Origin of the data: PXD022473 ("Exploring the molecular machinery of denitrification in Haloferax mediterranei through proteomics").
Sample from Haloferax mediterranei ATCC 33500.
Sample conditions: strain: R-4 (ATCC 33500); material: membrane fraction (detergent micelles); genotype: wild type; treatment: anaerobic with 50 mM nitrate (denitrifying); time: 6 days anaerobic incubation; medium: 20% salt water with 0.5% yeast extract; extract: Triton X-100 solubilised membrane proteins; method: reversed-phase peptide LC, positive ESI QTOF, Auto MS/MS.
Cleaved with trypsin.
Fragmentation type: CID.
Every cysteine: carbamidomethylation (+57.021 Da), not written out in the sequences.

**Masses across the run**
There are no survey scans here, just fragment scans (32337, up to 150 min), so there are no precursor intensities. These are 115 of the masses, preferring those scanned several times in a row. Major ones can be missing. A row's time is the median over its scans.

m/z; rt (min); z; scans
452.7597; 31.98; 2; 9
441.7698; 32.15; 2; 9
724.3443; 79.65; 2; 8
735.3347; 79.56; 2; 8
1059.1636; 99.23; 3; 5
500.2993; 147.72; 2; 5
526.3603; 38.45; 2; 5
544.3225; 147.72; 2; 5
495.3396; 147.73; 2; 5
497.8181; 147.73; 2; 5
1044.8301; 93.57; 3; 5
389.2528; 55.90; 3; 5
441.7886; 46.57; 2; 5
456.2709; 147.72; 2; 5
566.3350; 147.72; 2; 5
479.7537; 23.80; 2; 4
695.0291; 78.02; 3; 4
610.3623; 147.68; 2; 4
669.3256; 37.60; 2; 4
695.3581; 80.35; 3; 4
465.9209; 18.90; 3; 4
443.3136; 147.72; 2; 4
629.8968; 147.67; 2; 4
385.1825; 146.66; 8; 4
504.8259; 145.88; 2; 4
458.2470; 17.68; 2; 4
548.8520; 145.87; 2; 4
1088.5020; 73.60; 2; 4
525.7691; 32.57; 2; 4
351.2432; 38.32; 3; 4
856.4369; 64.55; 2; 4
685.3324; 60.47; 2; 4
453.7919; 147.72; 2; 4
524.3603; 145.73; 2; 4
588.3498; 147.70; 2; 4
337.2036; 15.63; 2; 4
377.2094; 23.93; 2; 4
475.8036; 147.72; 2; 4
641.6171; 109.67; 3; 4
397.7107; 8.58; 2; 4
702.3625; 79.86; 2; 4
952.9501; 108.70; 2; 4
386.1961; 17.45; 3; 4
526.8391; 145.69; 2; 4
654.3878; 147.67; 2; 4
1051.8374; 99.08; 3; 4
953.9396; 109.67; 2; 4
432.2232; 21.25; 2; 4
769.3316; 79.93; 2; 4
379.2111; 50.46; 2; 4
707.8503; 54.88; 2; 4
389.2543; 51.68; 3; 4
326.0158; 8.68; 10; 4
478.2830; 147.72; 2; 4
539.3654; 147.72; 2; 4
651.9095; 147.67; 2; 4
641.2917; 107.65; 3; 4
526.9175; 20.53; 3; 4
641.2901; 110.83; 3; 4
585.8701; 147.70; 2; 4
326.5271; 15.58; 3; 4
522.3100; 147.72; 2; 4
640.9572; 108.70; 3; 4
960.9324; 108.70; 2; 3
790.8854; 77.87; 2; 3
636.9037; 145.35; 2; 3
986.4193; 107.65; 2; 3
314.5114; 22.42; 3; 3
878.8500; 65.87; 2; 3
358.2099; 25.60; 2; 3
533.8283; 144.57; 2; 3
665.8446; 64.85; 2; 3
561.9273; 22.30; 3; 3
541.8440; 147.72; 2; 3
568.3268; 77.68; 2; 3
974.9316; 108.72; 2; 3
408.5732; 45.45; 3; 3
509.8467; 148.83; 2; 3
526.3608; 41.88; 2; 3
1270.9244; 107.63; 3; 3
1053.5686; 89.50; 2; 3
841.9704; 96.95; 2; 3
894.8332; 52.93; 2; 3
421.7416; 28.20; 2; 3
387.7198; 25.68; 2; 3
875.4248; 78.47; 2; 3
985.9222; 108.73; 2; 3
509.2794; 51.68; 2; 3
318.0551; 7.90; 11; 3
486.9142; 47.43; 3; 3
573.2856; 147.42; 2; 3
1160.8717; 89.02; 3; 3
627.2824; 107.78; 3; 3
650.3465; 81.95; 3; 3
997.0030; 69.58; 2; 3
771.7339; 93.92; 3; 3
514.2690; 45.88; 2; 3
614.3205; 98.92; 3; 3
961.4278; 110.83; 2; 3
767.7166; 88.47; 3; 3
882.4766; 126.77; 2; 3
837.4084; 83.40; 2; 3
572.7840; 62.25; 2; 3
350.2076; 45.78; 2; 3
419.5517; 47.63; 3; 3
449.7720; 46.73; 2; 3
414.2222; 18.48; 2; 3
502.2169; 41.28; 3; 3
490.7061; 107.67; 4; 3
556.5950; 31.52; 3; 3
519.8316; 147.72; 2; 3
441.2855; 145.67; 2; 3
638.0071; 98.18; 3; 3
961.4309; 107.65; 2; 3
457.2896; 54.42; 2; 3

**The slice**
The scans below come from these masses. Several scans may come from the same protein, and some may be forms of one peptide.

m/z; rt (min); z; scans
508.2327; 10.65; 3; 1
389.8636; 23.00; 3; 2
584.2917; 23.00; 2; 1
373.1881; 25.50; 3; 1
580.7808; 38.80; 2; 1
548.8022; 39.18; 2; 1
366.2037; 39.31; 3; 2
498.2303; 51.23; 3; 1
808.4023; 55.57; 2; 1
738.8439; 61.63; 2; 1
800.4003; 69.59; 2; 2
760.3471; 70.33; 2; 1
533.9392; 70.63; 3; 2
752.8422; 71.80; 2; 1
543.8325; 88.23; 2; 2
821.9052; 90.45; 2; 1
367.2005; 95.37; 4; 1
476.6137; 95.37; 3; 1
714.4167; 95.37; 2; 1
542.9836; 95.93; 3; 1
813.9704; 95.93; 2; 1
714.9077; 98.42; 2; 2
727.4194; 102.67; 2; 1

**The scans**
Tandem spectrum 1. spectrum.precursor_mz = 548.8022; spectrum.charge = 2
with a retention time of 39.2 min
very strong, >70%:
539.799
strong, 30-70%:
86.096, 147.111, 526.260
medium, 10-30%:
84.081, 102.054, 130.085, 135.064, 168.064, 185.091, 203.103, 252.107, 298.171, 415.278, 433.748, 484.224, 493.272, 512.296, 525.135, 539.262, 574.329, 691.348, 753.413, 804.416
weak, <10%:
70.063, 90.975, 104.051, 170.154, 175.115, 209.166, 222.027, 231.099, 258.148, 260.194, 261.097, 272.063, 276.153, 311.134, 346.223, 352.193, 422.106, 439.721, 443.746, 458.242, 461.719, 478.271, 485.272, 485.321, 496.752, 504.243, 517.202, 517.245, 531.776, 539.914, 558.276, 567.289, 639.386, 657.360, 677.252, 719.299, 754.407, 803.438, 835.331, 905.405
Likeliest peptide: ETINHLLEK (95%)
From: succinate dehydrogenase (sdhA, I3R8D5)
Annotation: 84.081: imm. K-NH3 | 86.096: imm. L/I | 102.054: a1 | 130.085: y1-NH3 | 147.111: y1 | 203.103: a2 | 231.099: b2 | 258.148: y2-H2O | 276.153: y2 | 433.748: y7²⁺ | 478.271: internal INHL | 493.272: internal HLLE | 539.799: precursor-H2O²⁺ | 639.386: y5 | 691.348: b6-NH3 | 753.413: y6 | 803.438: b7-H2O | 804.416: b7-NH3

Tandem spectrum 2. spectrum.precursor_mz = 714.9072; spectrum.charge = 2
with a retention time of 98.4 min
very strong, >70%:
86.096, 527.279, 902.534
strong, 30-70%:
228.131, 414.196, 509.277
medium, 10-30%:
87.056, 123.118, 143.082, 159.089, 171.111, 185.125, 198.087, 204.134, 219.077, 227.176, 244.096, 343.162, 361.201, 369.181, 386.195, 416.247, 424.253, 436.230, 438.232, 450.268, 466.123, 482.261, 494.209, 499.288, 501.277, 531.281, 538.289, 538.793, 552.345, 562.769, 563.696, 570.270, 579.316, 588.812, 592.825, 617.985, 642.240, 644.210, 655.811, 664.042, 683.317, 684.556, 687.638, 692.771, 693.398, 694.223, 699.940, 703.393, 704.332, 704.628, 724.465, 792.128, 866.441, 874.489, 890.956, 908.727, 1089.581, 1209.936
Likeliest peptide: LGGN(+0.98)ALPELIVFGK (98%)
From: succinate dehydrogenase (sdhA, I3R8D5)
Annotation: 86.096: imm. L/I | 171.111: b2 | 204.134: y2 | 228.131: b3 | 343.162: b4 | 414.196: b5 | 450.268: y4 | 499.288: a6 | 509.277: b6-H2O | 527.279: b6 | 592.825: y11-NH3²⁺ | 866.441: b9 | 902.534: y8

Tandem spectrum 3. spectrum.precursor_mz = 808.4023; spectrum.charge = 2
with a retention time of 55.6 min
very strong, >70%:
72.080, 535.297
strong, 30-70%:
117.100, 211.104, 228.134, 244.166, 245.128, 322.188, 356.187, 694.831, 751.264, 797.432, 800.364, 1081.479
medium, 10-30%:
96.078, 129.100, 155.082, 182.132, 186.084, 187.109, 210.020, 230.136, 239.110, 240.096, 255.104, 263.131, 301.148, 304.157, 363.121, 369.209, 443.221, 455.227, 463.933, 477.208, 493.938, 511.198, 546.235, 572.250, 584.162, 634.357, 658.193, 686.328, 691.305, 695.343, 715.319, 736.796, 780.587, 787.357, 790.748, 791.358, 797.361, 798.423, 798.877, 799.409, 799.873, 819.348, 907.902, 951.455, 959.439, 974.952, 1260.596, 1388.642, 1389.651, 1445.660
Likeliest peptide: VQQSM(+15.99)TQYVNVFR (99%)
From: succinate dehydrogenase (sdhA, I3R8D5)
Annotation: 72.080: imm. V | 211.104: b2-NH3 | 228.134: b2 | 322.188: y2 | 356.187: b3 | 443.221: b4 | 535.297: y4 | 572.250: b5-H2O | 634.357: y5 | 686.328: y11-NH3²⁺ | 691.305: b6 | 694.831: y11²⁺ | 797.432: y6 | 799.409: precursor-H2O²⁺ | 799.873: precursor-NH3²⁺ | 819.348: b7 | 1081.479: b9 | 1260.596: y10 | 1388.642: y11 | 1389.651: y11 M+1

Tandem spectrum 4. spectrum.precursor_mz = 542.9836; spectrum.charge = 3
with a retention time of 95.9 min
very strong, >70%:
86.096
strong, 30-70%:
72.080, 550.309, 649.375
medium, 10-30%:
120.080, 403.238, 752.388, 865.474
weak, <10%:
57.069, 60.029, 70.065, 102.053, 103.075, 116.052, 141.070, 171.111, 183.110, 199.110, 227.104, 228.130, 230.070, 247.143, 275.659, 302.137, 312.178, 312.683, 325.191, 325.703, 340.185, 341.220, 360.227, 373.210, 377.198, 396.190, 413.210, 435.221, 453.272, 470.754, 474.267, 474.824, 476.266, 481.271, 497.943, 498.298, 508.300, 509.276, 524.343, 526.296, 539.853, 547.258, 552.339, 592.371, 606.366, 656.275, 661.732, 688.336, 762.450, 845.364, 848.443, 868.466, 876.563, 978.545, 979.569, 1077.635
Likeliest peptide: LGGNALPELIVFGK(+43.01)R (90%)
From: succinate dehydrogenase (sdhA, I3R8D5)
Annotation: 70.065: imm. P | 72.080: imm. V | 86.096: imm. L/I | 102.053: imm. E | 120.080: imm. F | 171.111: b2 | 228.130: b3 | 247.143: internal VF | 275.659: y4²⁺ | 325.191: y5²⁺ | 340.185: internal LPE | 360.227: internal IVF | 396.190: b5-NH3 | 403.238: y3 | 413.210: b5 | 498.298: a6 | 509.276: b6-NH3 | 526.296: b6 | 550.309: y4 | 552.339: internal PELIV | 649.375: y5 | 752.388: b8 | 762.450: y6 | 848.443: b9-NH3 | 865.474: b9 | 978.545: b10 | 1077.635: b11

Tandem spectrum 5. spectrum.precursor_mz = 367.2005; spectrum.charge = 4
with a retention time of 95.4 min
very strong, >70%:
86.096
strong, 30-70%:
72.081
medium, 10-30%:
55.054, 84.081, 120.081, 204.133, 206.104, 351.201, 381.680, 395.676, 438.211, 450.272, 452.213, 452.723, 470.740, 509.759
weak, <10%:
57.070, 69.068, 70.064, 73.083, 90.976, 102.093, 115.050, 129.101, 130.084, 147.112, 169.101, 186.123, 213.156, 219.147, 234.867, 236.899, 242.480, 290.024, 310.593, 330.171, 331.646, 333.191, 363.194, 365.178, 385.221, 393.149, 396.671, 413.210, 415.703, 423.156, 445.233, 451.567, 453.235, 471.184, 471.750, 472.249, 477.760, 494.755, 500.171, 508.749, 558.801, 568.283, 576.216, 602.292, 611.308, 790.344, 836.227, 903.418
Against scan 2, this peptide measures about 36.97 Da heavier. Recurring here: scan 2's y2 and y4. Shifted by that mass: scan 2's b9 to 903.418.
Likeliest peptide: LGGNALPELIVFGK and a potassium ion in place of a proton (+37.956 Da), position not fixed by the fragments (90%)
From: succinate dehydrogenase (sdhA, I3R8D5)
Annotation: 70.064: imm. P | 72.081: imm. V | 73.083: imm. V M+1 | 84.081: imm. K-NH3 | 86.096: imm. L/I | 115.050: internal GG | 120.081: imm. F | 129.101: y1-H2O | 130.084: y1-NH3 | 147.112: y1 | 186.123: y2-H2O | 204.133: y2 | 213.156: internal IV | 333.191: y3-H2O | 351.201: y3 | 413.210: b5 | 450.272: y4 | 470.740: y8²⁺ | 611.308: y11-NH3²⁺ | 790.344: b8 | 903.418: b9

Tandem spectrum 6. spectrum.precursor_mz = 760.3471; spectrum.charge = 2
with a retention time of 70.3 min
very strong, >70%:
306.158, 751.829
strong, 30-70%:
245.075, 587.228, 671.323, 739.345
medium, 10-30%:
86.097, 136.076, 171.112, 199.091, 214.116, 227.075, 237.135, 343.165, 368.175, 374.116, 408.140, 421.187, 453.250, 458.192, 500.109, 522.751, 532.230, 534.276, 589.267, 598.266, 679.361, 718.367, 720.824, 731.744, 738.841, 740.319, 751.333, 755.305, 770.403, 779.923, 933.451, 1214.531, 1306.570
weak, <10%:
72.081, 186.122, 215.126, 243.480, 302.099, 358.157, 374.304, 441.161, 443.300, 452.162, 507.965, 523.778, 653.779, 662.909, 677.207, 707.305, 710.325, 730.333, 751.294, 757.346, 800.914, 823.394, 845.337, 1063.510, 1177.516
Likeliest peptide: (+43.01)-GIEDEYVHLDMR (85%); or anything else (15%)
From: succinate dehydrogenase (sdhA, I3R8D5)
Annotation: 72.081: imm. V | 86.097: imm. L/I | 136.076: imm. Y | 186.122: a2 | 214.116: b2 | 237.135: internal VH | 245.075: internal ED | 306.158: y2 | 343.165: b3 | 358.157: internal IED | 374.116: internal EDE | 408.140: internal DEY | 421.187: y3 | 458.192: b4 | 522.751: y8-H2O²⁺ | 534.276: y4 | 587.228: b5 | 589.267: y9²⁺ | 653.779: y10²⁺ | 671.323: y5 | 710.325: y11²⁺ | 751.333: precursor-H2O²⁺ | 751.829: precursor-NH3²⁺ | 770.403: y6 | 933.451: y7 | 1177.516: y9 | 1214.531: b10 | 1306.570: y10

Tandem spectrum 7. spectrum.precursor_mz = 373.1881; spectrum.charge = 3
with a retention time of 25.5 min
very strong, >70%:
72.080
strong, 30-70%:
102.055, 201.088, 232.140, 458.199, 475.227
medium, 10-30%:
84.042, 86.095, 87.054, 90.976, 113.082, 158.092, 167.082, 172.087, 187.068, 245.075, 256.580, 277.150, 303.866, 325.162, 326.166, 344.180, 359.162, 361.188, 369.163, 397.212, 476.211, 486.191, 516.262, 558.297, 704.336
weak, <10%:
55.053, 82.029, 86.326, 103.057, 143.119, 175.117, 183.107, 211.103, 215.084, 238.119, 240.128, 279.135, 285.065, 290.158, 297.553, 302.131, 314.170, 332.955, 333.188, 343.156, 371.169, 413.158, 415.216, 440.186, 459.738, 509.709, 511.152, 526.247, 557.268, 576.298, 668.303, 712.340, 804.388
Likeliest peptide: AELTEVNEGR (99%)
From: succinate dehydrogenase (sdhA, I3R8D5)
Annotation: 72.080: imm. V | 86.095: imm. L/I | 102.055: imm. E | 103.057: imm. E M+1 | 158.092: y1-NH3 | 172.087: y3-H2O²⁺ | 175.117: y1 | 201.088: b2 | 232.140: y2 | 238.119: y4²⁺ | 279.135: y5-NH3²⁺ | 314.170: b3 | 344.180: internal ELT | 361.188: y3 | 397.212: b4-H2O | 415.216: b4 | 458.199: y4-NH3 | 475.227: y4 | 526.247: b5-H2O | 557.268: y5-NH3 | 804.388: y7

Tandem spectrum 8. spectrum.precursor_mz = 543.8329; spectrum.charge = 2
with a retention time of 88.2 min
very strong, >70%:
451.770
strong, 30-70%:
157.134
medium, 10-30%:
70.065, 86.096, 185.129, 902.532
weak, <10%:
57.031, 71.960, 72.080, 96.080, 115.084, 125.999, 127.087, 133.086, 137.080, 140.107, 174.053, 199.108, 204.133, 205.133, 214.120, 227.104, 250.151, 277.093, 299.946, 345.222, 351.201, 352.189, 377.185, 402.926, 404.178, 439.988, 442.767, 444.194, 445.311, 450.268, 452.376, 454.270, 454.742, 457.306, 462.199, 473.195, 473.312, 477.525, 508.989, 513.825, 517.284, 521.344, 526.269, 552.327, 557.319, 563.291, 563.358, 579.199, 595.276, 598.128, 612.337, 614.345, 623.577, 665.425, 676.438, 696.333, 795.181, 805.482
Relative to scan 2, this peptide measures about 342.15 Da lighter. Shared peaks include scan 2's y2, y4 and y8. Moved by the same mass: that scan's b6 to 185.129 (b2 here).
Likeliest peptide: ALPELIVFGK (99%)
From: succinate dehydrogenase (sdhA, I3R8D5)
Annotation: 70.065: imm. P | 72.080: imm. V | 86.096: imm. L/I | 157.134: a2 | 185.129: b2 | 199.108: internal PE-CO | 204.133: y2 | 227.104: internal PE | 351.201: y3 | 442.767: y8-H2O²⁺ | 450.268: y4 | 451.770: y8²⁺ | 473.312: internal LIVF | 563.358: y5 | 676.438: y6 | 805.482: y7 | 902.532: y8

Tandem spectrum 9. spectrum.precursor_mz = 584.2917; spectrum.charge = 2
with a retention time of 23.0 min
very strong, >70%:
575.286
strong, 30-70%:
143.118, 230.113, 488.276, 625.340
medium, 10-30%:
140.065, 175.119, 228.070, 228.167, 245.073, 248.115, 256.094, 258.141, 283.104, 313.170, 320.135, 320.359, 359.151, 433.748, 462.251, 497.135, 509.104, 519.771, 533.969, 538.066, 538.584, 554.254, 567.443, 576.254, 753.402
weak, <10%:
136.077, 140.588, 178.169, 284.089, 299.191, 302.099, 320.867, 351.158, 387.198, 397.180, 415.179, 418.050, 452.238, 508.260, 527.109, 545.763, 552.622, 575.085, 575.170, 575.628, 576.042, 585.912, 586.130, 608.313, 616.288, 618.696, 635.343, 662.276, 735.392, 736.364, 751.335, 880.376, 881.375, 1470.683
Likeliest peptide: EDGIQHAEIR (99%)
From: succinate dehydrogenase (sdhA, I3R8D5)
Annotation: 175.119: y1 | 245.073: b2 | 284.089: b3-H2O | 302.099: b3 | 313.170: y5²⁺ | 415.179: b4 | 433.748: y7²⁺ | 462.251: y8²⁺ | 488.276: y4 | 519.771: y9²⁺ | 575.286: precursor-H2O²⁺ | 608.313: y5-NH3 | 625.340: y5 | 662.276: b6-H2O | 735.392: y6-H2O | 736.364: y6-NH3 | 751.335: b7 | 753.402: y6 | 880.376: b8

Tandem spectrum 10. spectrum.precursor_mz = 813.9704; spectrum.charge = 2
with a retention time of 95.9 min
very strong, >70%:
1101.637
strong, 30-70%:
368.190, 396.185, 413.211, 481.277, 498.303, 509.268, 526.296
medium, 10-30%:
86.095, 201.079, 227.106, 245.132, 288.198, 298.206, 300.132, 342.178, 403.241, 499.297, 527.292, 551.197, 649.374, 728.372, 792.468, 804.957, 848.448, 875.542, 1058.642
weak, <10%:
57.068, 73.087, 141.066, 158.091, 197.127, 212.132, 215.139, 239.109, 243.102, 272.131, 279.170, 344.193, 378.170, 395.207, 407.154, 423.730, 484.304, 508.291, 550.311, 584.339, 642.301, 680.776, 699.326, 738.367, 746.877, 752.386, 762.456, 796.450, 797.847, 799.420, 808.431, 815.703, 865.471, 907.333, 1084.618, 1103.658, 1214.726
Same neutral mass as scan 4, at another charge and at about the same time. Shared peaks include scan 4's b5, b6, b8, b9, y3, y4, y5 and y6.
Likeliest peptide: LGGNALPELIVFGK(+43.01)R (90%)
From: succinate dehydrogenase (sdhA, I3R8D5)
Annotation: 86.095: imm. L/I | 158.091: y1-NH3 | 342.178: b4 | 395.207: b5-H2O | 396.185: b5-NH3 | 403.241: y3 | 413.211: b5 | 498.303: a6 | 508.291: b6-H2O | 509.268: b6-NH3 | 526.296: b6 | 550.311: y4 | 649.374: y5 | 752.386: b8 | 762.456: y6 | 804.957: precursor-H2O²⁺ | 848.448: b9-NH3 | 865.471: b9 | 875.542: y7 | 1084.618: y9-NH3 | 1101.637: y9 | 1214.726: y10

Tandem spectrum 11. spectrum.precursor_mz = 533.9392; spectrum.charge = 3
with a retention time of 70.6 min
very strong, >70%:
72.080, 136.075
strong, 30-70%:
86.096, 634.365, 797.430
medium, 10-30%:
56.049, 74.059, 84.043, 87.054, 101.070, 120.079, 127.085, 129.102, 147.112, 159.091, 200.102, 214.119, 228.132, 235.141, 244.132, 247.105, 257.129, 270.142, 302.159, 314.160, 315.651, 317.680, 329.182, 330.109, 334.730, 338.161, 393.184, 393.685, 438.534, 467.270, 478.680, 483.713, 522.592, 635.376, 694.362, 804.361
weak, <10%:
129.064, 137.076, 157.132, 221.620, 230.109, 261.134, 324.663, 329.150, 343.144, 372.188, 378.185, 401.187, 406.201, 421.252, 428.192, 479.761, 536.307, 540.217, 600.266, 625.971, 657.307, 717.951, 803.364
Against scan 3, this peptide measures about 15.99 Da lighter. The peaks in common include that scan's b2, y5 and y6. Moved by the same mass: that scan's b7 to 803.364.
Likeliest peptide: VQQSMTQYVNVFR (90%)
From: succinate dehydrogenase (sdhA, I3R8D5)
Annotation: 72.080: imm. V | 74.059: imm. T | 84.043: imm. Q-NH3 | 87.054: imm. N | 101.070: imm. Q | 120.079: imm. F | 136.075: imm. Y | 228.132: b2 | 317.680: y5²⁺ | 421.252: y3 | 634.365: y5 | 797.430: y6 | 803.364: b7

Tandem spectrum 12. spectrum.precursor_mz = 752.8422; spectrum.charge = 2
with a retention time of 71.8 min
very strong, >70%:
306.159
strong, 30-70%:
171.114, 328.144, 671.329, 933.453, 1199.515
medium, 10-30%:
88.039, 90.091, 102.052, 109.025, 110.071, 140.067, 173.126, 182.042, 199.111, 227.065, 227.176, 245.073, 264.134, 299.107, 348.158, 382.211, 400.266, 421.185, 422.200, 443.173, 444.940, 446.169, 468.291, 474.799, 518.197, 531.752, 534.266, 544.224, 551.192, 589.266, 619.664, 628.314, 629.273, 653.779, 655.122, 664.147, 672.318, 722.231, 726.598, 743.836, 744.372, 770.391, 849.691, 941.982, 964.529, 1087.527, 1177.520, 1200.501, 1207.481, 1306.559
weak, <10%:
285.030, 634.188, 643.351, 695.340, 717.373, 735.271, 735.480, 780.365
Compared with scan 6, this peptide measures about 15.01 Da lighter. The peaks in common include scan 6's y4, y5, y6, y7, y9, y9²⁺, y10 and y10²⁺. Shifted by that mass: that scan's b2 to 199.111, b4 to 443.173, b10 to 1199.515.
Likeliest peptide: (+27.99)-GIEDEYVHLDMR (85%); or anything else (15%)
From: succinate dehydrogenase (sdhA, I3R8D5)
Annotation: 88.039: imm. D | 110.071: imm. H | 171.114: a2 | 199.111: b2 | 227.065: internal ED-H2O | 245.073: internal ED | 306.159: y2 | 328.144: b3 | 421.185: y3 | 443.173: b4 | 531.752: y8²⁺ | 534.266: y4 | 589.266: y9²⁺ | 653.779: y10²⁺ | 671.329: y5 | 735.271: b6 | 743.836: precursor-H2O²⁺ | 770.391: y6 | 933.453: y7 | 1177.520: y9 | 1199.515: b10 | 1306.559: y10

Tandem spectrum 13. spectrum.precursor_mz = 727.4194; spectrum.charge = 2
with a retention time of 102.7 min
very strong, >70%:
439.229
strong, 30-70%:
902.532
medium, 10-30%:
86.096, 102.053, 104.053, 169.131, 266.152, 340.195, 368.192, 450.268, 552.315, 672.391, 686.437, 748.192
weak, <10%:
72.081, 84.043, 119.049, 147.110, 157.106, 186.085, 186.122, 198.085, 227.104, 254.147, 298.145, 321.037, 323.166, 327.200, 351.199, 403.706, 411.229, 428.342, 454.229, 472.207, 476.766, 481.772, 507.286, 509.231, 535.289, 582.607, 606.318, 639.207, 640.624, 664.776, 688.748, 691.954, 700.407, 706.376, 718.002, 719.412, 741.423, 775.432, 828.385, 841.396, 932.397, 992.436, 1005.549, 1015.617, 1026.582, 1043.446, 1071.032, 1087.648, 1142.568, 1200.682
Against scan 5, this peptide measures about 11.95 Da lighter. Shared peaks include that scan's y1, y3 and y4.
Likeliest peptide: (+26.02)-LGGNALPELIVFGK (90%)
From: succinate dehydrogenase (sdhA, I3R8D5)
Annotation: 72.081: imm. V | 84.043: imm. E-H2O | 86.096: imm. L/I | 147.110: y1 | 169.131: a2 | 186.085: internal NA | 186.122: y2-H2O | 227.104: internal PE | 254.147: b3 | 340.195: a4 | 351.199: y3 | 368.192: b4 | 439.229: b5 | 450.268: y4 | 535.289: b6-NH3 | 552.315: b6 | 902.532: y8 | 1015.617: y9 | 1200.682: y11

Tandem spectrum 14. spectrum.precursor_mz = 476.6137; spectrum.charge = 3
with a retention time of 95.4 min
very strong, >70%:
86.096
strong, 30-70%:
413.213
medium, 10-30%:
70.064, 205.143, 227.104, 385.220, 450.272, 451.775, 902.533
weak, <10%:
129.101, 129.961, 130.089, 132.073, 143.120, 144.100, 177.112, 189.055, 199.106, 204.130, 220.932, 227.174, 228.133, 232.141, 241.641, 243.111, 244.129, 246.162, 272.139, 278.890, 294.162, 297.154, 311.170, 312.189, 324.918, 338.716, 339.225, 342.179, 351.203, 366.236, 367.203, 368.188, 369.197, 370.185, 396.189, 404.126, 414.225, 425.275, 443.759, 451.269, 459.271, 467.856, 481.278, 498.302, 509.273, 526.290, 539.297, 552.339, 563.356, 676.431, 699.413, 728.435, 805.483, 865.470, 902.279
Relative to scan 2, this peptide measures about 0.98 Da lighter. Shared peaks include that scan's b3, y2, y4 and y8. Moved by the same mass: scan 2's b4 to 342.179, b5 to 413.213, b6 to 526.290, b9 to 865.470.
Likeliest peptide: LGGNALPELIVFGK (99%)
From: succinate dehydrogenase (sdhA, I3R8D5)
Annotation: 70.064: imm. P | 86.096: imm. L/I | 129.101: y1-H2O | 130.089: y1-NH3 | 143.120: a2 | 199.106: internal PE-CO | 204.130: y2 | 227.104: internal PE | 227.174: internal LI | 228.133: b3 | 342.179: b4 | 351.203: y3 | 385.220: a5 | 396.189: b5-NH3 | 413.213: b5 | 450.272: y4 | 451.775: y8²⁺ | 498.302: a6 | 509.273: b6-NH3 | 526.290: b6 | 552.339: internal PELIV | 563.356: y5 | 676.431: y6 | 805.483: y7 | 865.470: b9 | 902.533: y8

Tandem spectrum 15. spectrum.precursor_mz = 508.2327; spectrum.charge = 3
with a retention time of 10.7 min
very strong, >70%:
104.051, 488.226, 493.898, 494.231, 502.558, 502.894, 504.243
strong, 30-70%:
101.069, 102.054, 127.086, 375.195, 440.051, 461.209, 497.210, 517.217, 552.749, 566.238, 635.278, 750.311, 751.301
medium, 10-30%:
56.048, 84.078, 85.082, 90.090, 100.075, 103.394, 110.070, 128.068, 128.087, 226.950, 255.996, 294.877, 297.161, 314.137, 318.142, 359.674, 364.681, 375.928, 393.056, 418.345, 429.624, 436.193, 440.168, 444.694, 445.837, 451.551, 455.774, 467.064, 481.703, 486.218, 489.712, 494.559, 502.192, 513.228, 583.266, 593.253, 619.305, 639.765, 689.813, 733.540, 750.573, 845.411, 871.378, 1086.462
Likeliest peptide: AGHHAAGK(+43.01)DMEEAR (35%); or anything else (65%)
From: succinate dehydrogenase (sdhA, I3R8D5), if the peptide is right
Annotation: 101.069: a2 | 102.054: imm. E | 104.051: imm. M | 110.070: imm. H | 318.142: y5²⁺ | 375.195: y3 | 436.193: b9-NH3²⁺ | 461.209: y7²⁺ | 489.712: y8²⁺ | 502.558: precursor-NH3³⁺ | 502.894: precursor-NH3³⁺ M+1 | 504.243: y4 | 566.238: b11-NH3²⁺ | 635.278: y5 | 750.311: y6 | 871.378: b9-NH3

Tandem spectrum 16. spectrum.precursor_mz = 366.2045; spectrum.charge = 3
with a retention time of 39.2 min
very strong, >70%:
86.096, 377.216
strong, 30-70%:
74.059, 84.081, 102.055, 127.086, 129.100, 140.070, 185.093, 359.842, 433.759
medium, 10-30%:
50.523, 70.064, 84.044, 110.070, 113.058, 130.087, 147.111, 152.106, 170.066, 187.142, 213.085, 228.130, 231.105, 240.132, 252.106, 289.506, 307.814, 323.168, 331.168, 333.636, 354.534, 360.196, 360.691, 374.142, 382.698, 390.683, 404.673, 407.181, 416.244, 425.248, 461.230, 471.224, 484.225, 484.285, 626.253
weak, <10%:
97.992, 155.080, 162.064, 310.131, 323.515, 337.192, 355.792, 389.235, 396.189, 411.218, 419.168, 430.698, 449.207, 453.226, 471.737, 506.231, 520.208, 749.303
Likeliest peptide: ETINHLLEK (98%)
From: succinate dehydrogenase (sdhA, I3R8D5)
Annotation: 74.059: y1²⁺ | 84.044: imm. E-H2O | 84.081: imm. K-NH3 | 86.096: imm. L/I | 102.055: a1 | 110.070: imm. H | 129.100: y1-H2O | 130.087: y1-NH3 | 147.111: y1 | 213.085: b2-H2O | 289.506: y7³⁺ | 360.196: precursor-H2O³⁺ | 377.216: y6²⁺ | 389.235: y3 | 425.248: y7-NH3²⁺ | 433.759: y7²⁺ | 484.285: y8²⁺

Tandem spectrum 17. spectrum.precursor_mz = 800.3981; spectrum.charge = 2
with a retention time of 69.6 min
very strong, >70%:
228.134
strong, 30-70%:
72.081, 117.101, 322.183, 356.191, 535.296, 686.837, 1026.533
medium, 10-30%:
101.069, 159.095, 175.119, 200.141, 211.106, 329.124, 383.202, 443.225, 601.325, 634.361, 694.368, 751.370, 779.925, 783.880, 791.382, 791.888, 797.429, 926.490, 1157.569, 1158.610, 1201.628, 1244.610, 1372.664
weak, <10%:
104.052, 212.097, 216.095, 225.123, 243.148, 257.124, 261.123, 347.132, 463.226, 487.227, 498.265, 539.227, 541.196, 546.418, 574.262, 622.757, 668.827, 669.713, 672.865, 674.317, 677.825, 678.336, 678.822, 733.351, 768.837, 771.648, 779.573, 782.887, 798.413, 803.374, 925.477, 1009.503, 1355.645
The same neutral mass as scan 11, at another charge. Shared peaks include that scan's b2, b7, y5 and y6.
Likeliest peptide: VQQSMTQYVNVFR (99%)
From: succinate dehydrogenase (sdhA, I3R8D5)
Annotation: 72.081: imm. V | 101.069: imm. Q | 104.052: imm. M | 175.119: y1 | 200.141: a2 | 211.106: b2-NH3 | 216.095: internal QS | 228.134: b2 | 257.124: internal QQ | 322.183: y2 | 356.191: b3 | 443.225: b4 | 535.296: y4 | 574.262: b5 | 634.361: y5 | 677.825: y11-H2O²⁺ | 686.837: y11²⁺ | 791.382: precursor-H2O²⁺ | 791.888: precursor-NH3²⁺ | 797.429: y6 | 803.374: b7 | 925.477: y7 | 1009.503: y8-NH3 | 1026.533: y8 | 1157.569: y9 | 1244.610: y10 | 1355.645: y11-NH3 | 1372.664: y11

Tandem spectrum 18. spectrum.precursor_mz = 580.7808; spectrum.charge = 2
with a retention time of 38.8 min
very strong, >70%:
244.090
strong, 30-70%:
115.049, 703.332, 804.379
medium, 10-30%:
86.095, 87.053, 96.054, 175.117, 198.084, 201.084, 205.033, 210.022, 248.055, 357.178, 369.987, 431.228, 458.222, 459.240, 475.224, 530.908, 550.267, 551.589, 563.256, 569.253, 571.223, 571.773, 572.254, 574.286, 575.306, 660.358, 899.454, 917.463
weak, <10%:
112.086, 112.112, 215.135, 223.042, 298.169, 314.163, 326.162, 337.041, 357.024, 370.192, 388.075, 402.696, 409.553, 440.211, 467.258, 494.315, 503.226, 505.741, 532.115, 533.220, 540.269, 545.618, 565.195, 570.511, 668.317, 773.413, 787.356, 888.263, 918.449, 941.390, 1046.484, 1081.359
Relative to scan 7, the neutral mass is about 43.00 Da heavier. The peaks in common include scan 7's y1, y4 and y7. Shifted by that mass: scan 7's b2 to 244.090, b3 to 357.178, b4 to 458.222.
Likeliest peptide: (+43.01)-AELTEVNEGR (90%)
From: succinate dehydrogenase (sdhA, I3R8D5)
Annotation: 86.095: imm. L/I | 87.053: a1 | 112.086: imm. R-NH3 | 115.049: b1 | 175.117: y1 | 244.090: b2 | 357.178: b3 | 402.696: y7²⁺ | 440.211: b4-H2O | 458.222: b4 | 459.240: y8²⁺ | 475.224: y4 | 569.253: b5-H2O | 571.773: precursor-H2O²⁺ | 572.254: precursor-NH3²⁺ | 574.286: y5 | 668.317: b6-H2O | 703.332: y6 | 787.356: y7-NH3 | 804.379: y7 | 899.454: y8-H2O | 917.463: y8 | 1046.484: y9

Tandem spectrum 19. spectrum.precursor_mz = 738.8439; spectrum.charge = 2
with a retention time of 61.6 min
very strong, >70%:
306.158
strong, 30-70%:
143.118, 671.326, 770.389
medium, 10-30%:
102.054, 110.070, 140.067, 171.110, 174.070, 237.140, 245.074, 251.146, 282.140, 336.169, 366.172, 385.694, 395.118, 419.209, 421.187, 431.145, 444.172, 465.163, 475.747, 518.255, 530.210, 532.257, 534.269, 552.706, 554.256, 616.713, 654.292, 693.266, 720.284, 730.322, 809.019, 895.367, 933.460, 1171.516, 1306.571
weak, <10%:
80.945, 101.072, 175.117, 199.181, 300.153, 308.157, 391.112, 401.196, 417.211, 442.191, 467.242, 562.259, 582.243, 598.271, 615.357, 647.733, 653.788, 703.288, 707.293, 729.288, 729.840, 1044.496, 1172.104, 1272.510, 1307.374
Relative to scan 12, this peptide measures about 28.00 Da lighter. The peaks in common include that scan's y2, y3, y4, y5, y6, y7, y10 and y10²⁺. Shifted by that mass: scan 12's b2 to 171.110, b3 to 300.153, b10 to 1171.516.
Likeliest peptide: GIEDEYVHLDMR (99%)
From: succinate dehydrogenase (sdhA, I3R8D5)
Annotation: 102.054: imm. E | 110.070: imm. H | 143.118: a2 | 171.110: b2 | 175.117: y1 | 245.074: internal ED | 282.140: b3-H2O | 300.153: b3 | 306.158: y2 | 421.187: y3 | 467.242: y7²⁺ | 534.269: y4 | 653.788: y10²⁺ | 654.292: y5-NH3 | 671.326: y5 | 707.293: b6 | 729.840: precursor-H2O²⁺ | 730.322: precursor-NH3²⁺ | 770.389: y6 | 933.460: y7 | 1044.496: y8-H2O | 1171.516: b10 | 1306.571: y10

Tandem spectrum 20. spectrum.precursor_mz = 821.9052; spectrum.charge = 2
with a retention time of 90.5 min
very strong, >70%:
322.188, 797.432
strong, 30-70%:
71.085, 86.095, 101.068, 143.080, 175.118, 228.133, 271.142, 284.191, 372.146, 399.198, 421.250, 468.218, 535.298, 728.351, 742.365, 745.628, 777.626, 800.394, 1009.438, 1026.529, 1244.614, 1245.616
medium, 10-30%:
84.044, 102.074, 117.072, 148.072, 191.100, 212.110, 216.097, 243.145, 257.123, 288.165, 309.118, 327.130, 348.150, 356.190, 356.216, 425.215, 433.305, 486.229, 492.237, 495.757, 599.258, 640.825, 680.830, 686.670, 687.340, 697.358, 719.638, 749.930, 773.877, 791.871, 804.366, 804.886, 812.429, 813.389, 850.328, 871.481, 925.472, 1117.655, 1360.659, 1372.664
Compared with scan 17, this peptide measures about 43.01 Da heavier. Shared peaks include that scan's y1, y2, y4, y6, y7, y8, y10 and y11. Moved by the same mass: that scan's b2 to 271.142, b3 to 399.198, b4 to 486.229.
Likeliest peptide: (+43.01)-VQQSMTQYVNVFR (90%)
From: succinate dehydrogenase (sdhA, I3R8D5)
Annotation: 84.044: imm. Q-NH3 | 143.080: b1 | 175.118: y1 | 216.097: internal QS | 243.145: a2 | 257.123: internal QQ | 271.142: b2 | 322.188: y2 | 399.198: b3 | 421.250: y3 | 468.218: b4-H2O | 486.229: b4 | 535.298: y4 | 599.258: b5-H2O | 742.365: y12-NH3²⁺ | 797.432: y6 | 813.389: precursor-NH3²⁺ | 925.472: y7 | 1009.438: b8 | 1026.529: y8 | 1244.614: y10 | 1245.616: y10 M+1 | 1372.664: y11

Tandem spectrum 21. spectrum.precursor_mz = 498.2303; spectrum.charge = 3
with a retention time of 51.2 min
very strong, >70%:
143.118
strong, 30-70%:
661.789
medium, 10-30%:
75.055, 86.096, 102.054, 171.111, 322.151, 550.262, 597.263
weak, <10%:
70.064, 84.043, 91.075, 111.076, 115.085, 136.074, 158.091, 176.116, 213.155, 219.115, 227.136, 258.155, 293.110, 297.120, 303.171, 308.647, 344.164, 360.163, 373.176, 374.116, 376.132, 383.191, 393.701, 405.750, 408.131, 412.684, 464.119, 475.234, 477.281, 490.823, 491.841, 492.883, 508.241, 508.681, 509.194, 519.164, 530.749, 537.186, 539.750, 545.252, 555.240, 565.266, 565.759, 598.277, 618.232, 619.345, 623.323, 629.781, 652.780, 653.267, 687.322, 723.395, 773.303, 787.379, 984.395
Relative to scan 19, this peptide measures about 16.00 Da heavier. The peaks in common include that scan's b2. Shifted by that mass, divided by the ion's charge: scan 19's y2 to 322.151, y4 to 550.262, y5 to 687.322, y7²⁺ to 475.234, y10²⁺ to 661.789.
Likeliest peptide: GIEDEYVHLDM(+15.99)R (99%)
From: succinate dehydrogenase (sdhA, I3R8D5)
Annotation: 84.043: imm. E-H2O | 86.096: imm. L/I | 102.054: imm. E | 136.074: imm. Y | 143.118: a2 | 158.091: y1-NH3 | 171.111: b2 | 258.155: y2-CH4SO | 293.110: internal EY | 322.151: y2 | 344.164: y5²⁺ | 374.116: internal EDE | 393.701: y6²⁺ | 475.234: y7²⁺ | 530.749: y8-H2O²⁺ | 539.750: y8²⁺ | 550.262: y4 | 565.266: y9-CH4SO²⁺ | 597.263: y9²⁺ | 623.323: y5-CH4SO | 629.781: y10-CH4SO²⁺ | 652.780: y10-H2O²⁺ | 653.267: y10-NH3²⁺ | 661.789: y10²⁺ | 687.322: y5

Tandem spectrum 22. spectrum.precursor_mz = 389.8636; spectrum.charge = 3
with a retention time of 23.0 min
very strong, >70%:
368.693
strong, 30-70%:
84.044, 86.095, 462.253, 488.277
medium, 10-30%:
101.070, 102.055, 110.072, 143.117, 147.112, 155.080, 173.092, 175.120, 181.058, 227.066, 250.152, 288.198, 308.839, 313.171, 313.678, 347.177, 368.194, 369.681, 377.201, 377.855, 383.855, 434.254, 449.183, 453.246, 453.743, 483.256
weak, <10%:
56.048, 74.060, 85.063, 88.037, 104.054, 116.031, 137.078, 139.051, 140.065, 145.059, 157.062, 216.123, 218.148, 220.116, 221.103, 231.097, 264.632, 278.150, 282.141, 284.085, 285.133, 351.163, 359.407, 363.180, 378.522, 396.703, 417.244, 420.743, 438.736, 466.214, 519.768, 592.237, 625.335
Same neutral mass as scan 9, in a different charge state and at about the same time. Recurring here: scan 9's y1, y4, y5, y5²⁺, y8²⁺ and y9²⁺.
Likeliest peptide: EDGIQHAEIR (99%)
From: succinate dehydrogenase (sdhA, I3R8D5)
Annotation: 84.044: imm. E-H2O | 86.095: imm. L/I | 88.037: imm. D | 101.070: imm. Q | 102.055: a1 | 110.072: imm. H | 175.120: y1 | 227.066: b2-H2O | 284.085: b3-H2O | 288.198: y2 | 313.171: y5²⁺ | 368.194: y6-H2O²⁺ | 368.693: y6-NH3²⁺ | 377.201: y6²⁺ | 383.855: precursor-H2O³⁺ | 417.244: y3 | 453.246: y8-H2O²⁺ | 453.743: y8-NH3²⁺ | 462.253: y8²⁺ | 488.277: y4 | 519.768: y9²⁺ | 625.335: y5

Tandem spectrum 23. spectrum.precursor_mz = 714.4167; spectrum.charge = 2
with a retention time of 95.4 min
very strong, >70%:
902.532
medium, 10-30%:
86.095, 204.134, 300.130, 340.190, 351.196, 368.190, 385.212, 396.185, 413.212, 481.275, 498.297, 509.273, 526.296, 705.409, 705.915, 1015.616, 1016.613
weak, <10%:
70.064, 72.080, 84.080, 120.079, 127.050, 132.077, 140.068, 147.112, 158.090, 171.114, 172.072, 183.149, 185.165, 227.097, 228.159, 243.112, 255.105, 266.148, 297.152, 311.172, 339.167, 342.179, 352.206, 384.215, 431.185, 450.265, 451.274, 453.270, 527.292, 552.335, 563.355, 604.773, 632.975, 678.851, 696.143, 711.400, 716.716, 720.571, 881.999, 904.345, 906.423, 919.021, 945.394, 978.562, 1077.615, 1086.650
The same neutral mass as scan 14, at another charge and at about the same time. The peaks in common include that scan's b4, b5, b6, y2, y3, y4, y5 and y8.
Likeliest peptide: LGGNALPELIVFGK (99%)
From: succinate dehydrogenase (sdhA, I3R8D5)
Annotation: 70.064: imm. P | 72.080: imm. V | 84.080: imm. K-NH3 | 86.095: imm. L/I | 120.079: imm. F | 147.112: y1 | 171.114: b2 | 172.072: internal GN | 204.134: y2 | 300.130: internal GGNA | 342.179: b4 | 351.196: y3 | 396.185: b5-NH3 | 413.212: b5 | 450.265: y4 | 453.270: internal LPEL | 509.273: b6-NH3 | 526.296: b6 | 552.335: internal PELIV | 563.355: y5 | 705.409: precursor-H2O²⁺ | 705.915: precursor-NH3²⁺ | 902.532: y8 | 978.562: b10 | 1015.616: y9 | 1016.613: y9 M+1 | 1077.615: b11 | 1086.650: y10

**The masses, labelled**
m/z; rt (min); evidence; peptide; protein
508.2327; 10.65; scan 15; AGHHAAGK(+43.01)DMEEAR (only a guess); sdhA, if the peptide is right
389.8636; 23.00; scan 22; EDGIQHAEIR; sdhA
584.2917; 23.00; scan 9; EDGIQHAEIR; sdhA
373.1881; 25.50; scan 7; AELTEVNEGR; sdhA
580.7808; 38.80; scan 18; (+43.01)-AELTEVNEGR; sdhA
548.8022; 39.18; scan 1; ETINHLLEK; sdhA
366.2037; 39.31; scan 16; ETINHLLEK; sdhA
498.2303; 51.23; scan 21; GIEDEYVHLDM(+15.99)R; sdhA
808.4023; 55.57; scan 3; VQQSM(+15.99)TQYVNVFR; sdhA
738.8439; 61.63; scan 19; GIEDEYVHLDMR; sdhA
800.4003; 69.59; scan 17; VQQSMTQYVNVFR; sdhA
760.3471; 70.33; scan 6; (+43.01)-GIEDEYVHLDMR; sdhA
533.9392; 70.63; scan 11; VQQSMTQYVNVFR; sdhA
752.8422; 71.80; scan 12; (+27.99)-GIEDEYVHLDMR; sdhA
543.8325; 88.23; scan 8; ALPELIVFGK; sdhA
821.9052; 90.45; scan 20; (+43.01)-VQQSMTQYVNVFR; sdhA
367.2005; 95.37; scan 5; LGGNALPELIVFGK plus a potassium ion in place of a proton (+37.956 Da), site not determined; sdhA
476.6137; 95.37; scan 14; LGGNALPELIVFGK; sdhA
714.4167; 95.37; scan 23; LGGNALPELIVFGK; sdhA
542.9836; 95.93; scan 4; LGGNALPELIVFGK(+43.01)R; sdhA
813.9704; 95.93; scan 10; LGGNALPELIVFGK(+43.01)R; sdhA
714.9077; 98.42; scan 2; LGGN(+0.98)ALPELIVFGK; sdhA
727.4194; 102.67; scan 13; (+26.02)-LGGNALPELIVFGK; sdhA

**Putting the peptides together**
- Scans 1, 2, 3, 4, 5, 6, 7, 8, 9, 10, 11, 12, 13, 14, 16, 17, 18, 19, 20, 21, 22 and 23: 8 peptides of succinate dehydrogenase (sdhA, I3R8D5). These scans cover residues 287-308, 382-396, 468-486 and 489-501 of its 615 residues. Scan 15 may belong here too.